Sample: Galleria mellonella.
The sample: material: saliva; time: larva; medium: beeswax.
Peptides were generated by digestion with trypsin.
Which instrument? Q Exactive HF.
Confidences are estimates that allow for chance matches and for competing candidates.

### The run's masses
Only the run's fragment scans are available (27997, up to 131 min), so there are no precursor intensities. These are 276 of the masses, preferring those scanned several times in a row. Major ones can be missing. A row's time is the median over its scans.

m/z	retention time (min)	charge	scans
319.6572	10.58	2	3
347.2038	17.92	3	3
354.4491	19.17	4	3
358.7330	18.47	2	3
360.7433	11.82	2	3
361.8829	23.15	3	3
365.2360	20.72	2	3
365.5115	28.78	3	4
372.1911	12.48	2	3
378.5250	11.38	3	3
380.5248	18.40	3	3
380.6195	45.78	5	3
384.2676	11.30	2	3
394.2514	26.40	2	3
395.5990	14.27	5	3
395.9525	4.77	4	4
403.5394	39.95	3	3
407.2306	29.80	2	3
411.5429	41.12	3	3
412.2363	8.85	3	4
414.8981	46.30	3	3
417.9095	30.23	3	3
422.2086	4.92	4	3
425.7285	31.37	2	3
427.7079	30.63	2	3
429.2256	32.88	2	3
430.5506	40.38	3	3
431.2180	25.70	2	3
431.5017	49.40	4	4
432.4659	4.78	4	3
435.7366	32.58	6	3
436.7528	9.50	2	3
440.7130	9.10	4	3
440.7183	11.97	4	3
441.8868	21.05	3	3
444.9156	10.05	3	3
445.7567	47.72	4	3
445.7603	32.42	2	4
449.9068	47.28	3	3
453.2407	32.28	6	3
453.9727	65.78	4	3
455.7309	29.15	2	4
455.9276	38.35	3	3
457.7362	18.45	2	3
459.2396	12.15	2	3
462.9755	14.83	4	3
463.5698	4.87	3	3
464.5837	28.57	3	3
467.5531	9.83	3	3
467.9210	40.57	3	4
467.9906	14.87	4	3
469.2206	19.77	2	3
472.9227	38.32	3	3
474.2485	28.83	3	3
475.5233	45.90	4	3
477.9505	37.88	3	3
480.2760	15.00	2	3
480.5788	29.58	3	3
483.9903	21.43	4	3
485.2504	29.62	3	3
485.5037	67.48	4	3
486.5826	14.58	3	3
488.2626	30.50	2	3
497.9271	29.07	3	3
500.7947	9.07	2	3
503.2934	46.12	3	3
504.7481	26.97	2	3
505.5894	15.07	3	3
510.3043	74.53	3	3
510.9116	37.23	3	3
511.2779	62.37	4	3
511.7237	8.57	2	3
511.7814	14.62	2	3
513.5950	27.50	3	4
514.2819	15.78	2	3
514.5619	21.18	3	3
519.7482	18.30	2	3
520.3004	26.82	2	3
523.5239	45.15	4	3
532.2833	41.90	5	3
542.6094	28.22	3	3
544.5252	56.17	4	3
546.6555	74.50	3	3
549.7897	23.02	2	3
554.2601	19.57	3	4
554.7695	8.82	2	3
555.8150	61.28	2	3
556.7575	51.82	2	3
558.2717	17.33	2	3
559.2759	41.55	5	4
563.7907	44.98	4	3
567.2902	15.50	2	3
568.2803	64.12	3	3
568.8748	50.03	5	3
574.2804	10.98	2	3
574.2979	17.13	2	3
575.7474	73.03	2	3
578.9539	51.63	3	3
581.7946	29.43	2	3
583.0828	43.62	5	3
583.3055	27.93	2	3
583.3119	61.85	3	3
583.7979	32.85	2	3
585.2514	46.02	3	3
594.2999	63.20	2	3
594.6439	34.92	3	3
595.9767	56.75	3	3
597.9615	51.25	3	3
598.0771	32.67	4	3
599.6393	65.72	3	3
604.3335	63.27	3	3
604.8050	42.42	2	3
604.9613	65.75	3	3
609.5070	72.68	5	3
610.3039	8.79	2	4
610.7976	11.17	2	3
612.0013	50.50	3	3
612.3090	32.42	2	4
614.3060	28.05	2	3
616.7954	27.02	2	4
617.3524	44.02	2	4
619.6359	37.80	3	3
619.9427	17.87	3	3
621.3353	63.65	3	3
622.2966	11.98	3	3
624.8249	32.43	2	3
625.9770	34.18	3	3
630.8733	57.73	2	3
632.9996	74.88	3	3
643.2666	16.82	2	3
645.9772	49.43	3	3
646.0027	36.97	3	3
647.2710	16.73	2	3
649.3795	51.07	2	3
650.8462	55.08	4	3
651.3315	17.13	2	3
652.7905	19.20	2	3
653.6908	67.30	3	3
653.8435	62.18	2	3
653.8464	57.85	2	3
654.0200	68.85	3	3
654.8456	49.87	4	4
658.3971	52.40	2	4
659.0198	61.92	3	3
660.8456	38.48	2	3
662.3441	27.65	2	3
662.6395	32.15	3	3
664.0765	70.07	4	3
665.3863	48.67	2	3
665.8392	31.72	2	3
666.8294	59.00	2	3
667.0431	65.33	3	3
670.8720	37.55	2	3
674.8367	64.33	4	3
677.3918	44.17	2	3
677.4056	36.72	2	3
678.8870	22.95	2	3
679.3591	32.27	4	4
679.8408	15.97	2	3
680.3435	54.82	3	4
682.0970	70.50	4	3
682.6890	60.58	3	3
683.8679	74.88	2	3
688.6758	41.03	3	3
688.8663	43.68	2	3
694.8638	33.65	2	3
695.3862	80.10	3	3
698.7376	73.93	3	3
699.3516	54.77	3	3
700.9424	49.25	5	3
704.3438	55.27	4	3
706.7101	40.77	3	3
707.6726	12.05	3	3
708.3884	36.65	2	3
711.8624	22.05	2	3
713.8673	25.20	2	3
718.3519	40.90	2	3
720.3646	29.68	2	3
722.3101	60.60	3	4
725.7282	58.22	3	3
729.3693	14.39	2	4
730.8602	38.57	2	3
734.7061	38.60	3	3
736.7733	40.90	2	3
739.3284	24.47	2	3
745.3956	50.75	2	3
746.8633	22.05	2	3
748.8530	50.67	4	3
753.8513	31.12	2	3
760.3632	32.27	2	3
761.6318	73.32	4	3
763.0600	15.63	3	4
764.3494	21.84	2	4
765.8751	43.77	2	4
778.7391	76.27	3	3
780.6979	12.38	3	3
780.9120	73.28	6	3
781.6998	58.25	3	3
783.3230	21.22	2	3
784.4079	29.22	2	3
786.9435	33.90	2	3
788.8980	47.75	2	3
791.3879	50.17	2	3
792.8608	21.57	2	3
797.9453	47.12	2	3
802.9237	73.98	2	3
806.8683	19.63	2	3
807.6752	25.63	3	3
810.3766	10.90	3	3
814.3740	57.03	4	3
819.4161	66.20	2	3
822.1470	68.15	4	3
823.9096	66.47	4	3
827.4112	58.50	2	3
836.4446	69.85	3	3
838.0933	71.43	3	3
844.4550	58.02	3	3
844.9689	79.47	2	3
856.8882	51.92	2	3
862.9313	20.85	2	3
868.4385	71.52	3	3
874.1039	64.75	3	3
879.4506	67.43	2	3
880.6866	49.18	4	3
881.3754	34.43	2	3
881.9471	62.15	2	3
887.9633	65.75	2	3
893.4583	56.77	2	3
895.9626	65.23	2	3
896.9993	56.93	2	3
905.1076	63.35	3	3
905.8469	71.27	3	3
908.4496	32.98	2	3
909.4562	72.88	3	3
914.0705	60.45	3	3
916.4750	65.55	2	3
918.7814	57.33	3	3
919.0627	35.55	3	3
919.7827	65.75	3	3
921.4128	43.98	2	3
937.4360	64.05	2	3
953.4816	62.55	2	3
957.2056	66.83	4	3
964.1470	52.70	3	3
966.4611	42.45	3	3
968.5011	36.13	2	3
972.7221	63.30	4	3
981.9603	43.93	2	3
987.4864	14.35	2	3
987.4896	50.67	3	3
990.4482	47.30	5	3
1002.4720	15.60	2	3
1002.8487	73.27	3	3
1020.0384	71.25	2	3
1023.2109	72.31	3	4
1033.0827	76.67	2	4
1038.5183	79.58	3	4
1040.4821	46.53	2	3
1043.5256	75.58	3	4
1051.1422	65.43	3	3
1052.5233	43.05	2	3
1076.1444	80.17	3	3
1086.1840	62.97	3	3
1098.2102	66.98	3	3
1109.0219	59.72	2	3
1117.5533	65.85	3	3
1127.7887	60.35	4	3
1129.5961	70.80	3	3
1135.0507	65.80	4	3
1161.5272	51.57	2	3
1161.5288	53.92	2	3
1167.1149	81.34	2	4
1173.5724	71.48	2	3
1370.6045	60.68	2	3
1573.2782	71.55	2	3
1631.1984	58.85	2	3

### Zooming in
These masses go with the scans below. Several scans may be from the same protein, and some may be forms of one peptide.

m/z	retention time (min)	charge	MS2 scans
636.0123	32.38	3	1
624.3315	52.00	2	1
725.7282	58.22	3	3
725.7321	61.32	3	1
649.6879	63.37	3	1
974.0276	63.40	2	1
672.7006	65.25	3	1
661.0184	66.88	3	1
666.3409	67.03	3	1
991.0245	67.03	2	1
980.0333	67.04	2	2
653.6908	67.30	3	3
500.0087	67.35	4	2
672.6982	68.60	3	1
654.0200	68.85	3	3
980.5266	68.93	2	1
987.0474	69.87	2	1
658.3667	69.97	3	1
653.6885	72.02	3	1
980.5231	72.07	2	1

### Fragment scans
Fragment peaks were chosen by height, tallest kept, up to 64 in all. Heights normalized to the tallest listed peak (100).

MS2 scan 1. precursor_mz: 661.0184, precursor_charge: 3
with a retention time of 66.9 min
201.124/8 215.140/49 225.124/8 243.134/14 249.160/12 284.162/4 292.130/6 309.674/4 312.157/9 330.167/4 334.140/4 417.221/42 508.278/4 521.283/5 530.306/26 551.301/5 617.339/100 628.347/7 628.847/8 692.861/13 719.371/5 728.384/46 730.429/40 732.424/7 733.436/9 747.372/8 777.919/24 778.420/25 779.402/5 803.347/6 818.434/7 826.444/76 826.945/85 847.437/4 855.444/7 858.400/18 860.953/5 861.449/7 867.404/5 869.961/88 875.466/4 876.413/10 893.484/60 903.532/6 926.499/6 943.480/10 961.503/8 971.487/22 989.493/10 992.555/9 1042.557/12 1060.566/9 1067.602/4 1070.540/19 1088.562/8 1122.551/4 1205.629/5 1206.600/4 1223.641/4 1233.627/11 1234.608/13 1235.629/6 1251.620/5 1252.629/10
Ion assignments: 417.221 = y4+, 530.306 = y5+ +L, 617.339 = y6+ +S, 730.429 = y7+ +L, 893.484 = y8+ +Y, 992.555 = y9+ +V, 692.861 = y12++ +E(+21.98)QL, 728.384 = y13++ +A, 777.919 = y14++ +V, 826.444 = y15++ +P, 551.301 = y15+++, 869.961 = y16++ +S, 926.499 = y17++ +L, 243.134 = b2+ +EL, 330.167 = b3+ +S, 876.413 = b8+, 989.493 = b9+ +L, 1088.562 = b10+ +V, 1251.620 = b11+ +Y, 719.371 = y13-H2O++, 860.953 = y16-H2O++, 861.449 = y16-NH3++, 225.124 = b2-H2O+, 312.157 = b3-H2O+, 508.278 = b5-H2O+, 858.400 = b8-H2O+, 971.487 = b9-H2O+, 1234.608 = b11-NH3+, 215.140 = a2+, 961.503 = a9+, 1060.566 = a10+, 201.124 = LS internal, 284.162 = SPV internal, 778.420 = y14++ 13C, 826.945 = y15++ 13C
Putative peptide: ELSPVAEQLVYLSLGNAR with a sodium ion in place of a proton (+21.982 Da); the site is not settled
Confidence: good, 90%
Source protein: Apolipophorin isoform X1 (LOC113521068, A0A6J1X726)

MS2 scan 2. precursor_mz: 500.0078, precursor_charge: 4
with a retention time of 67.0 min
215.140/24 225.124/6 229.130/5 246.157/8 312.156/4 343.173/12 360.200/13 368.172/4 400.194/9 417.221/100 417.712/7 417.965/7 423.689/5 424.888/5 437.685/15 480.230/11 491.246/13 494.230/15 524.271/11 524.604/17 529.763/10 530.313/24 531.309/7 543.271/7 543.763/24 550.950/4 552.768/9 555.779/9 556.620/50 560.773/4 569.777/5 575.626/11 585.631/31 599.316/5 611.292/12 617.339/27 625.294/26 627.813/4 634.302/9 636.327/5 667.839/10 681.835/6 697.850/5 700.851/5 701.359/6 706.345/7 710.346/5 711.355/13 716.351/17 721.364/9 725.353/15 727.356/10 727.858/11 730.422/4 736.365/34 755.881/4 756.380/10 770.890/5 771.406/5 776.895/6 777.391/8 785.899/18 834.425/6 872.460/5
Compared with scan 1, the neutral mass is about 15.97 Da heavier. The peaks in common include scan 1's y4+, y6+ and y7+. Moved by the same mass, divided by the ion's charge: that scan's y12++ to 700.851, y13++ to 736.365, y14++ to 785.899, y15++ to 834.425.
Ion assignments: 246.157 = y2+ +AR, 360.200 = y3+ +N, 417.221 = y4+ +G, 617.339 = y6+ +SL, 730.422 = y7+ +L, 700.851 = y12++, 736.365 = y13++ +A, 785.899 = y14++ +V, 834.425 = y15++ +P, 229.130 = y2-NH3+, 343.173 = y3-NH3+, 400.194 = y4-NH3+, 727.356 = y13-H2O++, 727.858 = y13-NH3++, 776.895 = y14-H2O++, 777.391 = y14-NH3++, 225.124 = b2-H2O+, 312.156 = b3-H2O+, 215.140 = a2+, 701.359 = y12++ 13C
Putative peptide: ELSPVAEQLVYLSLGNAR and a calcium ion in place of two protons (+37.947 Da), position not fixed by the fragments
Confidence: good, 90%
Source protein: Apolipophorin isoform X1 (LOC113521068, A0A6J1X726)

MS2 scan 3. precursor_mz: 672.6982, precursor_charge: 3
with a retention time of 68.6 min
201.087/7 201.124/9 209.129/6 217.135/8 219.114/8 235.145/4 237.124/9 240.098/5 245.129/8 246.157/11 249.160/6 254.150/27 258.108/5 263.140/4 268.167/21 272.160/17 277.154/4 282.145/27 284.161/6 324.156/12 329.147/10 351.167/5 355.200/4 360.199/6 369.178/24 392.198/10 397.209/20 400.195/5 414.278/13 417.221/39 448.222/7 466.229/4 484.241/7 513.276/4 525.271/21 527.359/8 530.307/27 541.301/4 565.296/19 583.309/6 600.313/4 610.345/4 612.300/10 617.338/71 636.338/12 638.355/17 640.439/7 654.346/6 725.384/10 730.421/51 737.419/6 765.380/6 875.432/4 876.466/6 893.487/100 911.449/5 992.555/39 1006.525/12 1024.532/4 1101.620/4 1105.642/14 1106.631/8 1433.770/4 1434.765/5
Ion assignments: 246.157 = y2+ +AR, 360.199 = y3+ +N, 417.221 = y4+ +G, 530.307 = y5+ +L, 617.338 = y6+ +S, 730.421 = y7+ +L, 893.487 = y8+ +Y, 992.555 = y9+ +V, 1105.642 = y10+ +L, 1433.770 = y13+ +AEQ, 484.241 = b4+, 583.309 = b5+ +V, 654.346 = b6+ +A, 911.449 = b8+ +EQ, 1024.532 = b9+ +L, 400.195 = y4-NH3+, 513.276 = y5-NH3+, 600.313 = y6-NH3+, 876.466 = y8-NH3+, 282.145 = b2-H2O+, 369.178 = b3-H2O+, 466.229 = b4-H2O+, 565.296 = b5-H2O+, 636.338 = b6-H2O+, 765.380 = b7-H2O+, 1006.525 = b9-H2O+, 272.160 = a2+, 201.087 = AE internal, 201.124 = LS internal, 235.145 = VY-CO internal, 240.098 = EQ-H2O internal, 249.160 = YL-CO internal, 258.108 = EQ internal, 263.140 = VY internal, 268.167 = PVA internal, 277.154 = YL internal, 284.161 = SPV internal, 329.147 = AEQ internal, 355.200 = SPVA internal, 397.209 = PVAE internal, 525.271 = PVAEQ internal, 638.355 = PVAEQL internal, 1434.765 = y13+ 13C
Putative peptide: E(+57.02)LSPVAEQLVYLSLGNAR
Confidence: tentative, 40%
Could also be: (+57.02)-ELSPVAEQLVYLSLGNAR - speculative, 30%
The fragments leave the site open.
Source protein: Apolipophorin isoform X1 (LOC113521068, A0A6J1X726), if the peptide is right

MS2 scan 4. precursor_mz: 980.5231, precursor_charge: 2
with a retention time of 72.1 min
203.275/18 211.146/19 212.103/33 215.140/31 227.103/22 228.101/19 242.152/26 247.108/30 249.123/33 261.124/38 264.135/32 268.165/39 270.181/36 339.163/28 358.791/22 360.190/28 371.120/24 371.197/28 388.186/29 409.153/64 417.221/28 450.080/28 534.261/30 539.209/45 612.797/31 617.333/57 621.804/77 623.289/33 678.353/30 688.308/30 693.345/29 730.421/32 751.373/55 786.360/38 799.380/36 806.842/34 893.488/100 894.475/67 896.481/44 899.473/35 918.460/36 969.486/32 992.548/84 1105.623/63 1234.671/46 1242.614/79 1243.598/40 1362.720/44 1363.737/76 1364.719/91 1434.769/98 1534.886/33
Relative to scan 1, this peptide measures about 21.00 Da lighter. Shared peaks include that scan's y4+, y6+, y7+, y8+ and y9+.
Ion assignments: 417.221 = y4+, 617.333 = y6+ +SL, 730.421 = y7+ +L, 893.488 = y8+ +Y, 992.548 = y9+ +V, 1105.623 = y10+ +L, 1234.671 = y11+ +Q(+0.98), 1363.737 = y12+ +E, 1434.769 = y13+ +A, 215.140 = a2+, 268.165 = PVA internal
Putative peptide: ELSPVAEQ(+0.98)LVYLSLGNAR
Confidence: firm, 99%
Source protein: Apolipophorin isoform X1 (LOC113521068, A0A6J1X726)

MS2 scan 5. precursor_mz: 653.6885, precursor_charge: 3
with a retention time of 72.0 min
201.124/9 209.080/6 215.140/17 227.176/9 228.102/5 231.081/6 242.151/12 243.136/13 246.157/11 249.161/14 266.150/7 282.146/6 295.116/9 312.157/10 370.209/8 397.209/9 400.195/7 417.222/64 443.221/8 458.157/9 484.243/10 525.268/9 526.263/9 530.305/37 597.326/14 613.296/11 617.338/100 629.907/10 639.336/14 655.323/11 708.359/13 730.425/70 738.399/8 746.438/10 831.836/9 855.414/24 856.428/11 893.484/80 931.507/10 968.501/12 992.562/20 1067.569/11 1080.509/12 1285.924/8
Against scan 4, the neutral mass is about 0.99 Da lighter. Recurring here: that scan's y4+, y6+, y7+, y8+ and y9+.
Ion assignments: 246.157 = y2+ +AR, 417.222 = y4+ +GN, 530.305 = y5+ +L, 617.338 = y6+ +S, 730.425 = y7+ +L, 893.484 = y8+ +Y, 992.562 = y9+ +V, 243.136 = b2+ +EL, 597.326 = b6+, 400.195 = y4-NH3+, 312.157 = b3-H2O+, 708.359 = b7-H2O+, 215.140 = a2+, 201.124 = LS internal, 242.151 = QL internal, 397.209 = PVAE internal, 525.268 = PVAEQ internal
Putative peptide: ELSPVAEQLVYLSLGNAR
Confidence: good, 90%
Source protein: Apolipophorin isoform X1 (LOC113521068, A0A6J1X726)

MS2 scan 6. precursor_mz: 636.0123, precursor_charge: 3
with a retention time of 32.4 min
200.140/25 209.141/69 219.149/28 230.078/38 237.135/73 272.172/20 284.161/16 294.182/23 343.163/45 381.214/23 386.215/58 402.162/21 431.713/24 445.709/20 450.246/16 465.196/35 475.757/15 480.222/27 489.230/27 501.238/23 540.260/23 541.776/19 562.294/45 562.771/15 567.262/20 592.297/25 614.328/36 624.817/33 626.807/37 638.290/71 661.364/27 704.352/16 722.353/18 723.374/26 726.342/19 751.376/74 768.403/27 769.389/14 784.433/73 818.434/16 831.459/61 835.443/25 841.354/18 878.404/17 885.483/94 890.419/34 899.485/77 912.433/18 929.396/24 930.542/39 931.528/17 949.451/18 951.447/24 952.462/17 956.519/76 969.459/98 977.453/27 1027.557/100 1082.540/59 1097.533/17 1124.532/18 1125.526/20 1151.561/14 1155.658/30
Ion assignments: 272.172 = y2+ +PR, 386.215 = y3+ +N, 501.238 = y4+ +D, 614.328 = y5+ +L, 784.433 = y7+ +GL, 885.483 = y8+ +T, 956.519 = y9+ +A, 1027.557 = y10+ +A, 1155.658 = y11+ +K, 835.443 = y16++, 237.135 = b2+ +HV, 567.262 = b5+ +NSE, 638.290 = b6+ +A, 751.376 = b7+ +I, 475.757 = b9++ +KA, 209.141 = a2+, 343.163 = LDN internal, 402.162 = NSEA internal
Putative peptide: HVNSEAIKAATGLLDNPR
Confidence: firm, 99%
Source protein: Apolipophorin isoform X1 (LOC113521068, A0A6J1X726)

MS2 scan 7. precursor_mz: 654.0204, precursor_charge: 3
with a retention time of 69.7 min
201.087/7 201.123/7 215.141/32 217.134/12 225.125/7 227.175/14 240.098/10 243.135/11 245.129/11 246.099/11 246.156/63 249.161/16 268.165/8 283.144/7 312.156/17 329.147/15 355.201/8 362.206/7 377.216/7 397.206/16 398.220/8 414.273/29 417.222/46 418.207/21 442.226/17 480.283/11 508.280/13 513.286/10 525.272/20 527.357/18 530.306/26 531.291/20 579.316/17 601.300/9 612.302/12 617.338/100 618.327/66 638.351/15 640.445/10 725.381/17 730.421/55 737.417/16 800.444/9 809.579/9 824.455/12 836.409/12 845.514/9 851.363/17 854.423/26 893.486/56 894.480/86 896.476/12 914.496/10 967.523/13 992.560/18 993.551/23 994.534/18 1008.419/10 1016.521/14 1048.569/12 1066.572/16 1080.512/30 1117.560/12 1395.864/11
Ion assignments: 246.156 = y2+ +AR, 417.222 = y4+ +GN, 530.306 = y5+ +L, 617.338 = y6+ +S, 730.421 = y7+ +L, 893.486 = y8+ +Y, 992.560 = y9+ +V, 243.135 = b2+ +EL, 854.423 = b8+, 967.523 = b9+ +L, 1066.572 = b10+ +V, 513.286 = y5-NH3+, 225.125 = b2-H2O+, 312.156 = b3-H2O+, 508.280 = b5-H2O+, 579.316 = b6-H2O+, 836.409 = b8-H2O+, 1048.569 = b10-H2O+, 215.141 = a2+, 201.087 = AE internal, 201.123 = LS internal, 268.165 = PVA internal, 329.147 = AEQ internal, 355.201 = SPVA internal, 525.272 = PVAEQ internal, 638.351 = PVAEQL internal
Putative peptide: ELSPVAEQLVYLSLGNAR as its M+1 isotope
Confidence: tentative, 60%
Could also be: ELSPVAEQLVYLSLGN(+0.98)AR - speculative, 20%
The 1 Da shift has two readings: isotope or deamidation.
Source protein: Apolipophorin isoform X1 (LOC113521068, A0A6J1X726), if the peptide is right

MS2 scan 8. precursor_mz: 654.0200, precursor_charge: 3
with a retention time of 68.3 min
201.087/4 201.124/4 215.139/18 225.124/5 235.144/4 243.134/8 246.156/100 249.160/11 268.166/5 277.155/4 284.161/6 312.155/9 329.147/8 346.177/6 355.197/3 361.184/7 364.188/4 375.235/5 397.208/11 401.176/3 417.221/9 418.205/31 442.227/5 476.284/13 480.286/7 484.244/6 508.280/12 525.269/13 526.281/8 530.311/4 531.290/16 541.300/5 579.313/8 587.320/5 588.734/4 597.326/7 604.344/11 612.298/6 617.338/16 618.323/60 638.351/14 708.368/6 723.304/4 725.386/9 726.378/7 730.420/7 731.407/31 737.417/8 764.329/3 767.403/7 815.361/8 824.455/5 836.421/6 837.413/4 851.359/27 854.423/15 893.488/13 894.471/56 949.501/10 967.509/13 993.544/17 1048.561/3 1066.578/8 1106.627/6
Relative to scan 5, this peptide measures about 0.99 Da heavier. The peaks in common include that scan's b2+, b6+ and y2+. Shifted by that mass: scan 5's y4+ to 418.205, y5+ to 531.290, y6+ to 618.323, y7+ to 731.407, y8+ to 894.471.
Ion assignments: 246.156 = y2+ +AR, 361.184 = y3+ +N(+0.98), 418.205 = y4+ +G, 531.290 = y5+ +L, 618.323 = y6+ +S, 731.407 = y7+ +L, 894.471 = y8+ +Y, 993.544 = y9+ +V, 1106.627 = y10+ +L, 243.134 = b2+ +EL, 597.326 = b6+, 854.423 = b8+ +EQ, 967.509 = b9+ +L, 1066.578 = b10+ +V, 401.176 = y4-NH3+, 225.124 = b2-H2O+, 312.155 = b3-H2O+, 508.280 = b5-H2O+, 579.313 = b6-H2O+, 836.421 = b8-H2O+, 949.501 = b9-H2O+, 1048.561 = b10-H2O+, 215.139 = a2+, 201.087 = AE internal, 201.124 = LS internal, 249.160 = YL-CO internal, 268.166 = PVA internal, 277.155 = YL internal, 284.161 = SPV internal, 329.147 = AEQ internal, 346.177 = YLS-H2O internal, 355.197 = SPVA internal, 364.188 = YLS internal, 397.208 = PVAE internal, 442.227 = AEQL internal, 525.269 = PVAEQ internal, 638.351 = PVAEQL internal
Putative peptide: ELSPVAEQLVYLSLGN(+0.98)AR
Confidence: firm, 99%
Source protein: Apolipophorin isoform X1 (LOC113521068, A0A6J1X726)

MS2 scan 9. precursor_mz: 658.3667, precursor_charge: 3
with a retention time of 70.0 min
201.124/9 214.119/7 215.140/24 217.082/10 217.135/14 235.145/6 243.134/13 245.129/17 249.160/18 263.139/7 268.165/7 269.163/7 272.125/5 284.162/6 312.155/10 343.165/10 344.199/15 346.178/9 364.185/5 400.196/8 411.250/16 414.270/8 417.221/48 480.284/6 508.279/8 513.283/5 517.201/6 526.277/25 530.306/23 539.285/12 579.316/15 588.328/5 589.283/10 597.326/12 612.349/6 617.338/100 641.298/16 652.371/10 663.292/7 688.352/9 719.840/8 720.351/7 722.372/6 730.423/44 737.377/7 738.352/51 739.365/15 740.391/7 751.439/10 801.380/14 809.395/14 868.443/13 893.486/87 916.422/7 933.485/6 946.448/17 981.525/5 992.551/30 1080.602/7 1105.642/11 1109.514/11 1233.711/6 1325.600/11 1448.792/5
Relative to scan 5, the neutral mass is about 14.03 Da heavier. Recurring here: scan 5's b2+, b6+, y4+, y5+, y6+, y7+, y8+ and y9+.
Ion assignments: 417.221 = y4+, 530.306 = y5+ +L, 617.338 = y6+ +S, 730.423 = y7+ +L, 893.486 = y8+ +Y, 992.551 = y9+ +V, 1105.642 = y10+ +L, 243.134 = b2+ +EL, 597.326 = b6+, 740.391 = b7+ +E(+14.02), 868.443 = b8+ +Q, 981.525 = b9+ +L, 1080.602 = b10+ +V, 400.196 = y4-NH3+, 513.283 = y5-NH3+, 312.155 = b3-H2O+, 508.279 = b5-H2O+, 579.316 = b6-H2O+, 722.372 = b7-H2O+, 215.140 = a2+, 201.124 = LS internal, 235.145 = VY-CO internal, 263.139 = VY internal, 268.165 = PVA internal, 272.125 = E(+14.02)Q internal, 284.162 = SPV internal, 343.165 = AE(+14.02)Q internal, 346.178 = YLS-H2O internal, 364.185 = YLS internal, 539.285 = PVAE(+14.02)Q internal, 652.371 = PVAE(+14.02)QL internal
Putative peptide: ELSPVAE(+14.02)QLVYLSLGNAR
Confidence: good, 90%
Source protein: Apolipophorin isoform X1 (LOC113521068, A0A6J1X726)

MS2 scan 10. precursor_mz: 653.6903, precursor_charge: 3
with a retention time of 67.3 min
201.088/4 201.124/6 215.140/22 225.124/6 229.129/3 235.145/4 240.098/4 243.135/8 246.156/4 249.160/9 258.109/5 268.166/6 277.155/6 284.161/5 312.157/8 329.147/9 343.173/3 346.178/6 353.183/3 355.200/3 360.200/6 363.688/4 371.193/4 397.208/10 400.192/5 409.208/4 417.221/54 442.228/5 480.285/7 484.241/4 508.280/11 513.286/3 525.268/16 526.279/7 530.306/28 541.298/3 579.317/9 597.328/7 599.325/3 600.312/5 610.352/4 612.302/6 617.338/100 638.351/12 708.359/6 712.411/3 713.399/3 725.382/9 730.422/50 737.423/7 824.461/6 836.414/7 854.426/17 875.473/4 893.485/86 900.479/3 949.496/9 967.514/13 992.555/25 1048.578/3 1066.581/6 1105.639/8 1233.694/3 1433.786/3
Same precursor as scan 5, but 5 min earlier. Recurring here: scan 5's b6+, y2+, y4+, y5+, y6+, y7+, y8+ and y9+.
Ion assignments: 246.156 = y2+ +AR, 360.200 = y3+ +N, 417.221 = y4+ +G, 530.306 = y5+ +L, 617.338 = y6+ +S, 730.422 = y7+ +L, 893.485 = y8+ +Y, 992.555 = y9+ +V, 1105.639 = y10+ +L, 1233.694 = y11+ +Q, 1433.786 = y13+ +AE, 243.135 = b2+ +EL, 597.328 = b6+, 854.426 = b8+ +EQ, 967.514 = b9+ +L, 1066.581 = b10+ +V, 229.129 = y2-NH3+, 343.173 = y3-NH3+, 400.192 = y4-NH3+, 599.325 = y6-H2O+, 600.312 = y6-NH3+, 712.411 = y7-H2O+, 713.399 = y7-NH3+, 875.473 = y8-H2O+, 225.124 = b2-H2O+, 312.157 = b3-H2O+, 409.208 = b4-H2O+, 508.280 = b5-H2O+, 579.317 = b6-H2O+, 708.359 = b7-H2O+, 836.414 = b8-H2O+, 949.496 = b9-H2O+, 1048.578 = b10-H2O+, 215.140 = a2+, 201.088 = AE internal, 201.124 = LS internal, 240.098 = EQ-H2O internal, 249.160 = YL-CO internal, 258.109 = EQ internal, 268.166 = PVA internal, 277.155 = YL internal, 284.161 = SPV internal, 329.147 = AEQ internal, 353.183 = EQL-H2O internal, 355.200 = SPVA internal, 371.193 = EQL internal, 397.208 = PVAE internal, 442.228 = AEQL internal, 525.268 = PVAEQ internal, 638.351 = PVAEQL internal
Putative peptide: ELSPVAEQLVYLSLGNAR
Confidence: firm, 99%
Source protein: Apolipophorin isoform X1 (LOC113521068, A0A6J1X726)

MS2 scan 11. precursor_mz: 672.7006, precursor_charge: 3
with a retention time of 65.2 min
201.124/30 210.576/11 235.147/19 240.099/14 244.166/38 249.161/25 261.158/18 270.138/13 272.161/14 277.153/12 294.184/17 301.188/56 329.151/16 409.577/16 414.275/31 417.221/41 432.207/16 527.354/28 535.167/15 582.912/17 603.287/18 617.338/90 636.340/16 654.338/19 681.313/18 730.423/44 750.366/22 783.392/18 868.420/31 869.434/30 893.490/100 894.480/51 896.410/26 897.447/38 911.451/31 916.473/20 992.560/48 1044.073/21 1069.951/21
Ion assignments: 417.221 = y4+, 617.338 = y6+ +SL, 730.423 = y7+ +L, 893.490 = y8+ +Y, 992.560 = y9+ +V, 783.392 = b7+, 911.451 = b8+ +Q, 636.340 = b6-H2O+, 272.161 = a2+
Putative peptide: (+57.02)-ELSPVAEQLVYLSLGNAR
Confidence: speculative, 20%
Could also be: E(+57.02)LSPVAEQLVYLSLGNAR - speculative, 15%
The fragments leave the site open.
Source protein: Apolipophorin isoform X1 (LOC113521068, A0A6J1X726), if the peptide is right

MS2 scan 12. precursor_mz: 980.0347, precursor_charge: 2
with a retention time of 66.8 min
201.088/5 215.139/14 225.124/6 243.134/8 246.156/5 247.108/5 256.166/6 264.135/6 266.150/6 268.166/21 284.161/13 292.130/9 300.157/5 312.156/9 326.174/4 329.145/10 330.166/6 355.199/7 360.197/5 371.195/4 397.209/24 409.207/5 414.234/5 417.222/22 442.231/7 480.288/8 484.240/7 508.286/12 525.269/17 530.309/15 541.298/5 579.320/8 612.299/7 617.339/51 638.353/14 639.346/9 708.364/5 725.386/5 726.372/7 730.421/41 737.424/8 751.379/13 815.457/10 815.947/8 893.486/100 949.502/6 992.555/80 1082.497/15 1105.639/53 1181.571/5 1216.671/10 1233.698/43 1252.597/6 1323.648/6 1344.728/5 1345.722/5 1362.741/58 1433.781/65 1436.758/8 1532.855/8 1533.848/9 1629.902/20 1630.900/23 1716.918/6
Same neutral mass as scan 10, at another charge. The peaks in common include scan 10's y5+, y6+, y7+, y8+, y9+, y10+, y11+ and y13+.
Ion assignments: 246.156 = y2+ +AR, 360.197 = y3+ +N, 417.222 = y4+ +G, 530.309 = y5+ +L, 617.339 = y6+ +S, 730.421 = y7+ +L, 893.486 = y8+ +Y, 992.555 = y9+ +V, 1105.639 = y10+ +L, 1233.698 = y11+ +Q, 1362.741 = y12+ +E, 1433.781 = y13+ +A, 1532.855 = y14+ +V, 1629.902 = y15+ +P, 815.457 = y15++, 1716.918 = y16+ +S, 243.134 = b2+ +EL, 330.166 = b3+ +S, 726.372 = b7+, 1216.671 = y11-NH3+, 1344.728 = y12-H2O+, 1345.722 = y12-NH3+, 225.124 = b2-H2O+, 312.156 = b3-H2O+, 409.207 = b4-H2O+, 579.320 = b6-H2O+, 708.364 = b7-H2O+, 949.502 = b9-H2O+, 215.139 = a2+, 201.088 = AE internal, 266.150 = SPV-H2O internal, 268.166 = PVA internal, 284.161 = SPV internal, 300.157 = VAE internal, 329.145 = AEQ internal, 355.199 = SPVA internal, 371.195 = EQL internal, 397.209 = PVAE internal, 442.231 = AEQL internal, 525.269 = PVAEQ internal, 638.353 = PVAEQL internal, 1533.848 = y14+ 13C, 1630.900 = y15+ 13C
Putative peptide: ELSPVAEQLVYLSLGNAR
Confidence: firm, 99%
Source protein: Apolipophorin isoform X1 (LOC113521068, A0A6J1X726)

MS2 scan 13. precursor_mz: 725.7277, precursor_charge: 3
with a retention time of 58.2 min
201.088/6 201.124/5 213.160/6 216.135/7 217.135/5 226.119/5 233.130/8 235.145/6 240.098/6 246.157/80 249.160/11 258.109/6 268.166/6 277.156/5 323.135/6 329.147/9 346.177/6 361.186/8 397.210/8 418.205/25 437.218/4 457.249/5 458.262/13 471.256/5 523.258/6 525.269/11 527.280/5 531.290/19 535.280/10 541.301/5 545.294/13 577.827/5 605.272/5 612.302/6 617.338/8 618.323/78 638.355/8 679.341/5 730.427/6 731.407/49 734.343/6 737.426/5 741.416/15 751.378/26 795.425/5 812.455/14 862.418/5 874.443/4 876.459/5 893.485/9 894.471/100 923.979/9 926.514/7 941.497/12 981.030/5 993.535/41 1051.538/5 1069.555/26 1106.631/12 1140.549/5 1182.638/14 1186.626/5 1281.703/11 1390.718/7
Relative to scan 8, the neutral mass is about 215.12 Da heavier. Recurring here: scan 8's y3+, y4+, y5+, y6+, y7+, y8+, y9+ and y10+. Moved by the same mass: that scan's b2+ to 458.262 (b4+ here), b6+ to 812.455 (b8+ here), b8+ to 1069.555 (b10+ here), b9+ to 1182.638 (b11+ here), b10+ to 1281.703 (b12+ here).
Ion assignments: 246.157 = y2+ +AR, 361.186 = y3+ +N(+0.98), 418.205 = y4+ +G, 531.290 = y5+ +L, 618.323 = y6+ +S, 731.407 = y7+ +L, 894.471 = y8+ +Y, 993.535 = y9+ +V, 1106.631 = y10+ +L, 216.135 = b2+ +SK, 458.262 = b4+ +EL, 545.294 = b5+ +S, 741.416 = b7+ +PV, 812.455 = b8+ +A, 941.497 = b9+ +E, 471.256 = b9++, 1069.555 = b10+ +Q, 535.280 = b10++, 1182.638 = b11+ +L, 1281.703 = b12+ +V, 876.459 = y8-H2O+, 527.280 = b5-H2O+, 795.425 = b8-NH3+, 1051.538 = b10-H2O+, 201.088 = AE internal, 201.124 = LS internal, 213.160 = LV internal, 240.098 = EQ-H2O internal, 249.160 = YL-CO internal, 258.109 = EQ internal, 268.166 = PVA internal, 277.156 = YL internal, 329.147 = AEQ internal, 397.210 = PVAE internal, 525.269 = PVAEQ internal, 638.355 = PVAEQL internal
Putative peptide: SKELSPVAEQLVYLSLGN(+0.98)AR
Confidence: firm, 99%
Source protein: Apolipophorin isoform X1 (LOC113521068, A0A6J1X726)

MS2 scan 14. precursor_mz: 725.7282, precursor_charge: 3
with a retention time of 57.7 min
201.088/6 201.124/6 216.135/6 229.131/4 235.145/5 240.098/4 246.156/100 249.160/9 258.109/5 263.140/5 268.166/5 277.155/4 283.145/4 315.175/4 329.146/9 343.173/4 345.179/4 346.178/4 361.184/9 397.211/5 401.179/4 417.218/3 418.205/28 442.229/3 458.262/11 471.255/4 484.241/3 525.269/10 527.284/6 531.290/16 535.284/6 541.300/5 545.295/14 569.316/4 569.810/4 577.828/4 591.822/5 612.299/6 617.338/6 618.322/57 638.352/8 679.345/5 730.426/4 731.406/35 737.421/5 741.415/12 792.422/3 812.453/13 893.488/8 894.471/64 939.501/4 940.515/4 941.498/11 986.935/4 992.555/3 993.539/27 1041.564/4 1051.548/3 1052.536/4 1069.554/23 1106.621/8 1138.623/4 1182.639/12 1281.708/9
The same precursor as scan 13. The peaks in common include scan 13's y3+, y4+, y5+, y6+, y7+, y8+, y9+ and y10+.
Ion assignments: 246.156 = y2+ +AR, 361.184 = y3+ +N(+0.98), 418.205 = y4+ +G, 531.290 = y5+ +L, 618.322 = y6+ +S, 731.406 = y7+ +L, 894.471 = y8+ +Y, 993.539 = y9+ +V, 1106.621 = y10+ +L, 216.135 = b2+ +SK, 345.179 = b3+ +E, 458.262 = b4+ +L, 545.295 = b5+ +S, 741.415 = b7+ +PV, 812.453 = b8+ +A, 941.498 = b9+ +E, 471.255 = b9++, 1069.554 = b10+ +Q, 535.284 = b10++, 1182.639 = b11+ +L, 591.822 = b11++, 1281.708 = b12+ +V, 229.131 = y2-NH3+, 343.173 = y3-H2O+, 401.179 = y4-NH3+, 527.284 = b5-H2O+, 1051.548 = b10-H2O+, 1052.536 = b10-NH3+, 1041.564 = a10+, 201.088 = AE internal, 201.124 = LS internal, 235.145 = VY-CO internal, 240.098 = EQ-H2O internal, 249.160 = YL-CO internal, 258.109 = EQ internal, 263.140 = VY internal, 268.166 = PVA internal, 277.155 = YL internal, 329.146 = AEQ internal, 397.211 = PVAE internal, 442.229 = AEQL internal, 525.269 = PVAEQ internal, 638.352 = PVAEQL internal
Putative peptide: SKELSPVAEQLVYLSLGN(+0.98)AR
Confidence: firm, 99%
Source protein: Apolipophorin isoform X1 (LOC113521068, A0A6J1X726)

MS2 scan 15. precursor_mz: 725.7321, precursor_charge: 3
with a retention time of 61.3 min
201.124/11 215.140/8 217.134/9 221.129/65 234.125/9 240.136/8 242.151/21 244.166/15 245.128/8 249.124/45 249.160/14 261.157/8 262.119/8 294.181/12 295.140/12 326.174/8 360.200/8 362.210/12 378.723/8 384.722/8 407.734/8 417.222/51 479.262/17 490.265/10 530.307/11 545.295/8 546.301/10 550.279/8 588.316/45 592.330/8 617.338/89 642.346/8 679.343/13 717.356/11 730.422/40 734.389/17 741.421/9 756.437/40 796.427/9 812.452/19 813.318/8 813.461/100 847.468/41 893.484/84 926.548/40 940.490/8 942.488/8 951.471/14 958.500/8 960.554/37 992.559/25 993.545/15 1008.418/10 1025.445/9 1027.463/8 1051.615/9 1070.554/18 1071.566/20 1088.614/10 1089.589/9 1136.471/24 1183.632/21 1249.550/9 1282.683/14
Same precursor as scan 14, but 4 min later. A modification may sit on another residue here, which would move the fragments between the two sites. Recurring here: scan 14's b5+, b7+ and b8+.
Ion assignments: 360.200 = y3+ +NAR, 417.222 = y4+ +G, 530.307 = y5+ +L, 617.338 = y6+ +S, 730.422 = y7+ +L, 893.484 = y8+ +Y, 992.559 = y9+ +V, 545.295 = b5+, 642.346 = b6+ +P, 741.421 = b7+ +V, 812.452 = b8+ +A, 1183.632 = b11+ +EQ(+0.98)L, 1282.683 = b12+ +V, 1088.614 = y10-NH3+, 362.210 = b7-H2O++
Putative peptide: SKELSPVAEQ(+0.98)LVYLSLGNAR
Confidence: good, 90%
Source protein: Apolipophorin isoform X1 (LOC113521068, A0A6J1X726)

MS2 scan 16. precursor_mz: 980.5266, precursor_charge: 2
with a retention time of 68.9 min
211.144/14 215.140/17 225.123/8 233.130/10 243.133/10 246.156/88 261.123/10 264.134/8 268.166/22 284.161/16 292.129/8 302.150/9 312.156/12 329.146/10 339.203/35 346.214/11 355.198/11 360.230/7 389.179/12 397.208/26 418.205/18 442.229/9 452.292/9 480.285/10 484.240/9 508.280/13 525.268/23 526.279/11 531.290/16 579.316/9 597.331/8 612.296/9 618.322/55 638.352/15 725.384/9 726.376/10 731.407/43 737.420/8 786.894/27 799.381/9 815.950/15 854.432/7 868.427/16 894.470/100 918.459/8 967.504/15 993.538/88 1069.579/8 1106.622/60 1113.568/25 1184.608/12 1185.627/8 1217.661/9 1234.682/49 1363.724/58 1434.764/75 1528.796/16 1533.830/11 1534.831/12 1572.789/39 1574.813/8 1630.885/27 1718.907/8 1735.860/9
Same neutral mass as scan 8, at another charge. The peaks in common include that scan's y2+, y4+, y5+, y6+, y7+, y8+, y9+ and y10+.
Ion assignments: 246.156 = y2+ +AR, 418.205 = y4+ +GN(+0.98), 531.290 = y5+ +L, 618.322 = y6+ +S, 731.407 = y7+ +L, 894.470 = y8+ +Y, 993.538 = y9+ +V, 1106.622 = y10+ +L, 1234.682 = y11+ +Q, 1363.724 = y12+ +E, 1434.764 = y13+ +A, 1533.830 = y14+ +V, 1630.885 = y15+ +P, 815.950 = y15++, 243.133 = b2+ +EL, 597.331 = b6+, 854.432 = b8+ +EQ, 967.504 = b9+ +L, 1217.661 = y11-NH3+, 225.123 = b2-H2O+, 312.156 = b3-H2O+, 508.280 = b5-H2O+, 579.316 = b6-H2O+, 215.140 = a2+, 268.166 = PVA internal, 284.161 = SPV internal, 329.146 = AEQ internal, 355.198 = SPVA internal, 397.208 = PVAE internal, 442.229 = AEQL internal, 525.268 = PVAEQ internal, 638.352 = PVAEQL internal, 1534.831 = y14+ 13C
Putative peptide: ELSPVAEQLVYLSLGN(+0.98)AR
Confidence: firm, 99%
Source protein: Apolipophorin isoform X1 (LOC113521068, A0A6J1X726)

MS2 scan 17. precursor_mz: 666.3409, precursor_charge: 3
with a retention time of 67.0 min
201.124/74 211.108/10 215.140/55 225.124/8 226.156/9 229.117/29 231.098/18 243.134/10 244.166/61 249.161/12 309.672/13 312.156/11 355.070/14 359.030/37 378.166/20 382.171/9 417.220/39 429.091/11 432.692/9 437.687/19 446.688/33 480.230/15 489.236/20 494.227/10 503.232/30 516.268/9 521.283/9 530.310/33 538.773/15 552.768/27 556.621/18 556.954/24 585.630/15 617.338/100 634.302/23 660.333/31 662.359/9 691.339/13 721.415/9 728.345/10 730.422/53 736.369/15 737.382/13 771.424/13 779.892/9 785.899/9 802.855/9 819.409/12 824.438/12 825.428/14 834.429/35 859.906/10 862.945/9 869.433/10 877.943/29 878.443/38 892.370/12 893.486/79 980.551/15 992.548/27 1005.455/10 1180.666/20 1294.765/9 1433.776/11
The same neutral mass as scan 2, in a different charge state and at about the same time. The peaks in common include that scan's y4+, y6+, y7+, y13++, y14++ and y15++.
Ion assignments: 417.220 = y4+, 530.310 = y5+ +L, 617.338 = y6+ +S, 730.422 = y7+ +L, 893.486 = y8+ +Y, 992.548 = y9+ +V, 736.369 = y13++, 785.899 = y14++ +V, 834.429 = y15++ +P, 556.621 = y15+++, 877.943 = y16++ +S, 585.630 = y16+++, 243.134 = b2+ +EL, 892.370 = b8+, 1005.455 = b9+ +L, 825.428 = y15-H2O++, 869.433 = y16-NH3++, 225.124 = b2-H2O+, 312.156 = b3-H2O+, 215.140 = a2+, 660.333 = precursor-H2O+++, 201.124 = LS internal, 556.954 = y15+++ 13C, 878.443 = y16++ 13C
Putative peptide: ELSPVAEQLVYLSLGNAR, carrying a calcium ion in place of two protons (+37.947 Da) at an undetermined site
Confidence: good, 90%
Source protein: Apolipophorin isoform X1 (LOC113521068, A0A6J1X726)

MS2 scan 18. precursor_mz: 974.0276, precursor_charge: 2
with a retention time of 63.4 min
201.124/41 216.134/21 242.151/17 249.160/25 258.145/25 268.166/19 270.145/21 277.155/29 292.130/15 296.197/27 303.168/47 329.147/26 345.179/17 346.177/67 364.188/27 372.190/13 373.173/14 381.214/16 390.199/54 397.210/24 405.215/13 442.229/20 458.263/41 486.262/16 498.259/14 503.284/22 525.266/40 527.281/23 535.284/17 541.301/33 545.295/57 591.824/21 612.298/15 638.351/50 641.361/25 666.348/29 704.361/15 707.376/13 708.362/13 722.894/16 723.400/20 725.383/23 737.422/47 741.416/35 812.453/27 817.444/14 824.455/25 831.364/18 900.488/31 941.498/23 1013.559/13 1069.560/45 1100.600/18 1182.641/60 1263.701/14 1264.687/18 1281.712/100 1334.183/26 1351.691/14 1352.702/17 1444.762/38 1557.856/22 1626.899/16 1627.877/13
Compared with scan 13, the neutral mass is about 228.12 Da lighter. Shared peaks include that scan's b5+, b7+, b8+, b9+, b10+, b10++, b11+ and b12+. Moved by the same mass: scan 13's y5+ to 303.168 (y3+ here), y6+ to 390.199 (y4+ here), y7+ to 503.284 (y5+ here), y8+ to 666.348 (y6+ here).
Ion assignments: 303.168 = y3+ +LGN, 390.199 = y4+ +S, 503.284 = y5+ +L, 666.348 = y6+ +Y, 216.134 = b2+ +SK, 345.179 = b3+ +E, 458.263 = b4+ +L, 545.295 = b5+ +S, 741.416 = b7+ +PV, 812.453 = b8+ +A, 941.498 = b9+ +E, 1069.560 = b10+ +Q, 535.284 = b10++, 1182.641 = b11+ +L, 591.824 = b11++, 1281.712 = b12+ +V, 641.361 = b12++, 1444.762 = b13+ +Y, 722.894 = b13++, 1557.856 = b14+ +L, 372.190 = y4-H2O+, 373.173 = y4-NH3+, 486.262 = y5-NH3+, 527.281 = b5-H2O+, 723.400 = b7-H2O+, 1263.701 = b12-H2O+, 1264.687 = b12-NH3+, 1627.877 = b15-NH3+, 201.124 = LS internal, 242.151 = QL internal, 249.160 = YL-CO internal, 258.145 = KE internal, 268.166 = PVA internal, 277.155 = YL internal, 329.147 = AEQ internal, 346.177 = YLS-H2O internal, 364.188 = YLS internal, 397.210 = PVAE internal, 442.229 = AEQL internal, 525.266 = PVAEQ internal, 638.351 = PVAEQL internal
Putative peptide: SKELSPVAEQLVYLSLGN
Confidence: firm, 98%
Source protein: Apolipophorin isoform X1 (LOC113521068, A0A6J1X726)

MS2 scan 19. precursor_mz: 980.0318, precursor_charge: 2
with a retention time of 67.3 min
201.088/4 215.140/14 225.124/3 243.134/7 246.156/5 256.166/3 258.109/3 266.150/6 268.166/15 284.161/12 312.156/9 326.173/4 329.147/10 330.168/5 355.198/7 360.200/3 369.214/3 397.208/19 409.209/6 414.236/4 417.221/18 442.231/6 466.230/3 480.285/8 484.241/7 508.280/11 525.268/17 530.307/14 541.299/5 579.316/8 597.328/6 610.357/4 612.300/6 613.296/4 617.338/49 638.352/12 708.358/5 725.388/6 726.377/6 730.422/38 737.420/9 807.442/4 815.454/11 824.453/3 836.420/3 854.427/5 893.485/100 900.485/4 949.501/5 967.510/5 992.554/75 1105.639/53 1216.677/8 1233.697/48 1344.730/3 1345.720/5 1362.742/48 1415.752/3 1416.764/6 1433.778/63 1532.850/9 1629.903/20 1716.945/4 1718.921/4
The same neutral mass as scan 10, at another charge and at about the same time. The peaks in common include scan 10's y5+, y6+, y7+, y8+, y9+, y10+, y11+ and y13+.
Ion assignments: 246.156 = y2+ +AR, 360.200 = y3+ +N, 417.221 = y4+ +G, 530.307 = y5+ +L, 617.338 = y6+ +S, 730.422 = y7+ +L, 893.485 = y8+ +Y, 992.554 = y9+ +V, 1105.639 = y10+ +L, 1233.697 = y11+ +Q, 1362.742 = y12+ +E, 1433.778 = y13+ +A, 1532.850 = y14+ +V, 1629.903 = y15+ +P, 815.454 = y15++, 1716.945 = y16+ +S, 243.134 = b2+ +EL, 330.168 = b3+ +S, 597.328 = b6+ +PVA, 854.427 = b8+ +EQ, 967.510 = b9+ +L, 1216.677 = y11-NH3+, 1344.730 = y12-H2O+, 1345.720 = y12-NH3+, 1416.764 = y13-NH3+, 225.124 = b2-H2O+, 312.156 = b3-H2O+, 409.209 = b4-H2O+, 508.280 = b5-H2O+, 579.316 = b6-H2O+, 708.358 = b7-H2O+, 836.420 = b8-H2O+, 949.501 = b9-H2O+, 215.140 = a2+, 201.088 = AE internal, 258.109 = EQ internal, 266.150 = SPV-H2O internal, 268.166 = PVA internal, 284.161 = SPV internal, 329.147 = AEQ internal, 355.198 = SPVA internal, 397.208 = PVAE internal, 442.231 = AEQL internal, 525.268 = PVAEQ internal, 638.352 = PVAEQL internal
Putative peptide: ELSPVAEQLVYLSLGNAR
Confidence: firm, 99%
Source protein: Apolipophorin isoform X1 (LOC113521068, A0A6J1X726)

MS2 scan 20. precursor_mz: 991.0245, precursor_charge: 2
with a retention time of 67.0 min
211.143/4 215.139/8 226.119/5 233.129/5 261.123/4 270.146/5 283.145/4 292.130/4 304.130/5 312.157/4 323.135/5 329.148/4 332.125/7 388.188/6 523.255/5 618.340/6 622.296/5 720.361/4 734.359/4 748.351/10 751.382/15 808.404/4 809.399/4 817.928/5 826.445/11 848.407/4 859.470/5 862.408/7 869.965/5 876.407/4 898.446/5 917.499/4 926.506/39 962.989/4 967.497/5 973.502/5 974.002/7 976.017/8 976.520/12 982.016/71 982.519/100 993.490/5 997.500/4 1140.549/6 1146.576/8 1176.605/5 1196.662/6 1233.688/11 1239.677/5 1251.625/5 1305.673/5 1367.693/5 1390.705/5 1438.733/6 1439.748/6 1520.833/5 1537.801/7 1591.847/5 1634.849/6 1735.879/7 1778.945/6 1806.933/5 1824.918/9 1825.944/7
The same neutral mass and time as scan 1, whose b8+, b11+, y15++, y16++ and y17++ recur. So this is probably the same peptide, although on its own this scan gives no match.
Ion assignments: no ion series assigned
Putative peptide: unassigned

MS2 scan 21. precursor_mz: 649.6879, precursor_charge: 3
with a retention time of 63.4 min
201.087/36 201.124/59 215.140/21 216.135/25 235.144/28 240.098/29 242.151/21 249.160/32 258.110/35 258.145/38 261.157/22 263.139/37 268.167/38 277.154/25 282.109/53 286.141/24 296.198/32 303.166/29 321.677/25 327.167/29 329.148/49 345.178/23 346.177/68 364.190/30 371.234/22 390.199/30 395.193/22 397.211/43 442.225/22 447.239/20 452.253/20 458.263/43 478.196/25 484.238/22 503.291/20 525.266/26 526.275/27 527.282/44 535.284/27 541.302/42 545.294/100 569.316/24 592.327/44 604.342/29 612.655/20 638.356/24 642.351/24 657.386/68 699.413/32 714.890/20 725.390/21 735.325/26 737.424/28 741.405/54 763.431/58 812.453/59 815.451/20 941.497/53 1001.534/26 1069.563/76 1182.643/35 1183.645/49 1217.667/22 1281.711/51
Same neutral mass as scan 18, in a different charge state and at about the same time. Recurring here: that scan's b9+, b10+, b10++, b11+, b12+, y3+, y4+ and y5+.
Ion assignments: 303.166 = y3+ +LGN, 390.199 = y4+ +S, 503.291 = y5+ +L, 216.135 = b2+ +SK, 345.178 = b3+ +E, 458.263 = b4+ +L, 545.294 = b5+ +S, 642.351 = b6+ +P, 321.677 = b6++, 741.405 = b7+ +V, 812.453 = b8+ +A, 941.497 = b9+ +E, 1069.563 = b10+ +Q, 535.284 = b10++, 1182.643 = b11+ +L, 1281.711 = b12+ +V, 286.141 = y3-NH3+, 327.167 = b3-H2O+, 527.282 = b5-H2O+, 526.275 = b10-H2O++, 258.145 = SLG internal, 268.167 = PVA internal, 329.148 = AEQ internal, 346.177 = YLS-H2O internal, 364.190 = YLS internal, 397.211 = PVAE internal, 525.266 = PVAEQ internal, 638.356 = PVAEQL internal, 1183.645 = b11+ 13C
Putative peptide: SKELSPVAEQLVYLSLGN
Confidence: firm, 99%
Source protein: Apolipophorin isoform X1 (LOC113521068, A0A6J1X726)

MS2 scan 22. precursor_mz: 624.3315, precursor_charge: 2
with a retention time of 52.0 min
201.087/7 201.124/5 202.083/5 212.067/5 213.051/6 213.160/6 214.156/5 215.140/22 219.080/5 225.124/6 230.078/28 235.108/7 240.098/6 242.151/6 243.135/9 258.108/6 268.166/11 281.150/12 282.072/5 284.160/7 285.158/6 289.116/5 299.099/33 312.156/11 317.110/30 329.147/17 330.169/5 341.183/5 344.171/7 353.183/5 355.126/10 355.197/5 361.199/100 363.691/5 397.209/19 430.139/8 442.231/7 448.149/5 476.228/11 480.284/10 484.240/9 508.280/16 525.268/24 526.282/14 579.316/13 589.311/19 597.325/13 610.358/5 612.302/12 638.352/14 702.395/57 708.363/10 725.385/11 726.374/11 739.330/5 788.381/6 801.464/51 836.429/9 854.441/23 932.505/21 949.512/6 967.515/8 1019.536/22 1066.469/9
Against scan 19, this peptide measures about 711.40 Da lighter. The peaks in common include scan 19's b2+, b3+, b6+, b8+ and b9+. Shifted by that mass: that scan's y9+ to 281.150 (y2+ here).
Ion assignments: 281.150 = y2+ +VY, 243.135 = b2+ +EL, 330.169 = b3+ +S, 526.282 = b5+ +PV, 597.325 = b6+ +A, 726.374 = b7+ +E, 854.441 = b8+ +Q, 967.515 = b9+ +L, 225.124 = b2-H2O+, 312.156 = b3-H2O+, 508.280 = b5-H2O+, 579.316 = b6-H2O+, 708.363 = b7-H2O+, 836.429 = b8-H2O+, 949.512 = b9-H2O+, 215.140 = a2+, 268.166 = PVA internal, 284.160 = SPV internal, 329.147 = AEQ internal, 355.197 = SPVA internal, 397.209 = PVAE internal, 442.231 = AEQL internal, 525.268 = PVAEQ internal, 638.352 = PVAEQL internal
Putative peptide: ELSPVAEQLVY
Confidence: firm, 99%
Source protein: Apolipophorin isoform X1 (LOC113521068, A0A6J1X726)

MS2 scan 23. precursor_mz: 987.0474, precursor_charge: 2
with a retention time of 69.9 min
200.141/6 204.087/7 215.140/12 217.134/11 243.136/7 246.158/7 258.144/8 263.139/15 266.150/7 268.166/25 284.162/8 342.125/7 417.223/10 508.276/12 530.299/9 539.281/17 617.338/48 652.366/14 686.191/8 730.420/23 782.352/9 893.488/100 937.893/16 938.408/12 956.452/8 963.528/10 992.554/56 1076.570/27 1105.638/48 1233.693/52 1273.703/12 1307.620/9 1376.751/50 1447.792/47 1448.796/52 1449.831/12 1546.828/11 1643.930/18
Same neutral mass as scan 9, at another charge and at about the same time. Shared peaks include that scan's b2+, y4+, y5+, y6+, y7+, y8+, y9+ and y10+.
Ion assignments: 246.158 = y2+ +AR, 417.223 = y4+ +GN, 530.299 = y5+ +L, 617.338 = y6+ +S, 730.420 = y7+ +L, 893.488 = y8+ +Y, 992.554 = y9+ +V, 1105.638 = y10+ +L, 1233.693 = y11+ +Q, 1376.751 = y12+ +E(+14.02), 1447.792 = y13+ +A, 1643.930 = y15+ +PV, 243.136 = b2+ +EL, 508.276 = b5-H2O+, 963.528 = b9-H2O+, 215.140 = a2+, 258.144 = SLG internal, 263.139 = VY internal, 266.150 = SPV-H2O internal, 268.166 = PVA internal, 284.162 = SPV internal, 539.281 = PVAE(+14.02)Q internal, 652.366 = PVAE(+14.02)QL internal, 1448.796 = y13+ 13C
Putative peptide: ELSPVAE(+14.02)QLVYLSLGNAR
Confidence: good, 90%
Source protein: Apolipophorin isoform X1 (LOC113521068, A0A6J1X726)

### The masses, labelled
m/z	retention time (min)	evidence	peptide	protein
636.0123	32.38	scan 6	HVNSEAIKAATGLLDNPR	Apolipophorin isoform X1 (A0A6J1X726)
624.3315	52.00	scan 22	ELSPVAEQLVY	Apolipophorin isoform X1 (A0A6J1X726)
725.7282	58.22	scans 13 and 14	SKELSPVAEQLVYLSLGN(+0.98)AR	Apolipophorin isoform X1 (A0A6J1X726)
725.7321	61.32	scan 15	SKELSPVAEQ(+0.98)LVYLSLGNAR	Apolipophorin isoform X1 (A0A6J1X726)
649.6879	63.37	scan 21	SKELSPVAEQLVYLSLGN	Apolipophorin isoform X1 (A0A6J1X726)
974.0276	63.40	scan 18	SKELSPVAEQLVYLSLGN	Apolipophorin isoform X1 (A0A6J1X726)
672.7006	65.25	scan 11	(+57.02)-ELSPVAEQLVYLSLGNAR (only a guess)	Apolipophorin isoform X1 (A0A6J1X726), if the peptide is right
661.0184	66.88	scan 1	ELSPVAEQLVYLSLGNAR, carrying a sodium ion in place of a proton (+21.982 Da) at an undetermined site	Apolipophorin isoform X1 (A0A6J1X726)
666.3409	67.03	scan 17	ELSPVAEQLVYLSLGNAR with a calcium ion in place of two protons (+37.947 Da) (unlocalised)	Apolipophorin isoform X1 (A0A6J1X726)
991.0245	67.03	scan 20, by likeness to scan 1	ELSPVAEQLVYLSLGNAR and a sodium ion in place of a proton (+21.982 Da), position not fixed by the fragments	Apolipophorin isoform X1 (A0A6J1X726)
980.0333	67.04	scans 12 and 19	ELSPVAEQLVYLSLGNAR	Apolipophorin isoform X1 (A0A6J1X726)
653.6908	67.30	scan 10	ELSPVAEQLVYLSLGNAR	Apolipophorin isoform X1 (A0A6J1X726)
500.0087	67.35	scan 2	ELSPVAEQLVYLSLGNAR + a calcium ion in place of two protons (+37.947 Da) (site open)	Apolipophorin isoform X1 (A0A6J1X726)
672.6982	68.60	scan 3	E(+57.02)LSPVAEQLVYLSLGNAR (only a guess)	Apolipophorin isoform X1 (A0A6J1X726), if the peptide is right
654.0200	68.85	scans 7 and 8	ELSPVAEQLVYLSLGN(+0.98)AR	Apolipophorin isoform X1 (A0A6J1X726)
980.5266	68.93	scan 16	ELSPVAEQLVYLSLGN(+0.98)AR	Apolipophorin isoform X1 (A0A6J1X726)
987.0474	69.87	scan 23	ELSPVAE(+14.02)QLVYLSLGNAR	Apolipophorin isoform X1 (A0A6J1X726)
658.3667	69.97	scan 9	ELSPVAE(+14.02)QLVYLSLGNAR	Apolipophorin isoform X1 (A0A6J1X726)
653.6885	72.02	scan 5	ELSPVAEQLVYLSLGNAR	Apolipophorin isoform X1 (A0A6J1X726)
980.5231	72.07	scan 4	ELSPVAEQ(+0.98)LVYLSLGNAR	Apolipophorin isoform X1 (A0A6J1X726)

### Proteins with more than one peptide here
- Scans 1, 2, 4, 5, 6, 8, 9, 10, 12, 13, 14, 15, 16, 17, 18, 19, 21, 22 and 23: 5 peptides of Apolipophorin isoform X1 (LOC113521068, A0A6J1X726). These scans cover residues 373-410 of its 3305 residues. Scans 3, 7 and 11 may belong here too.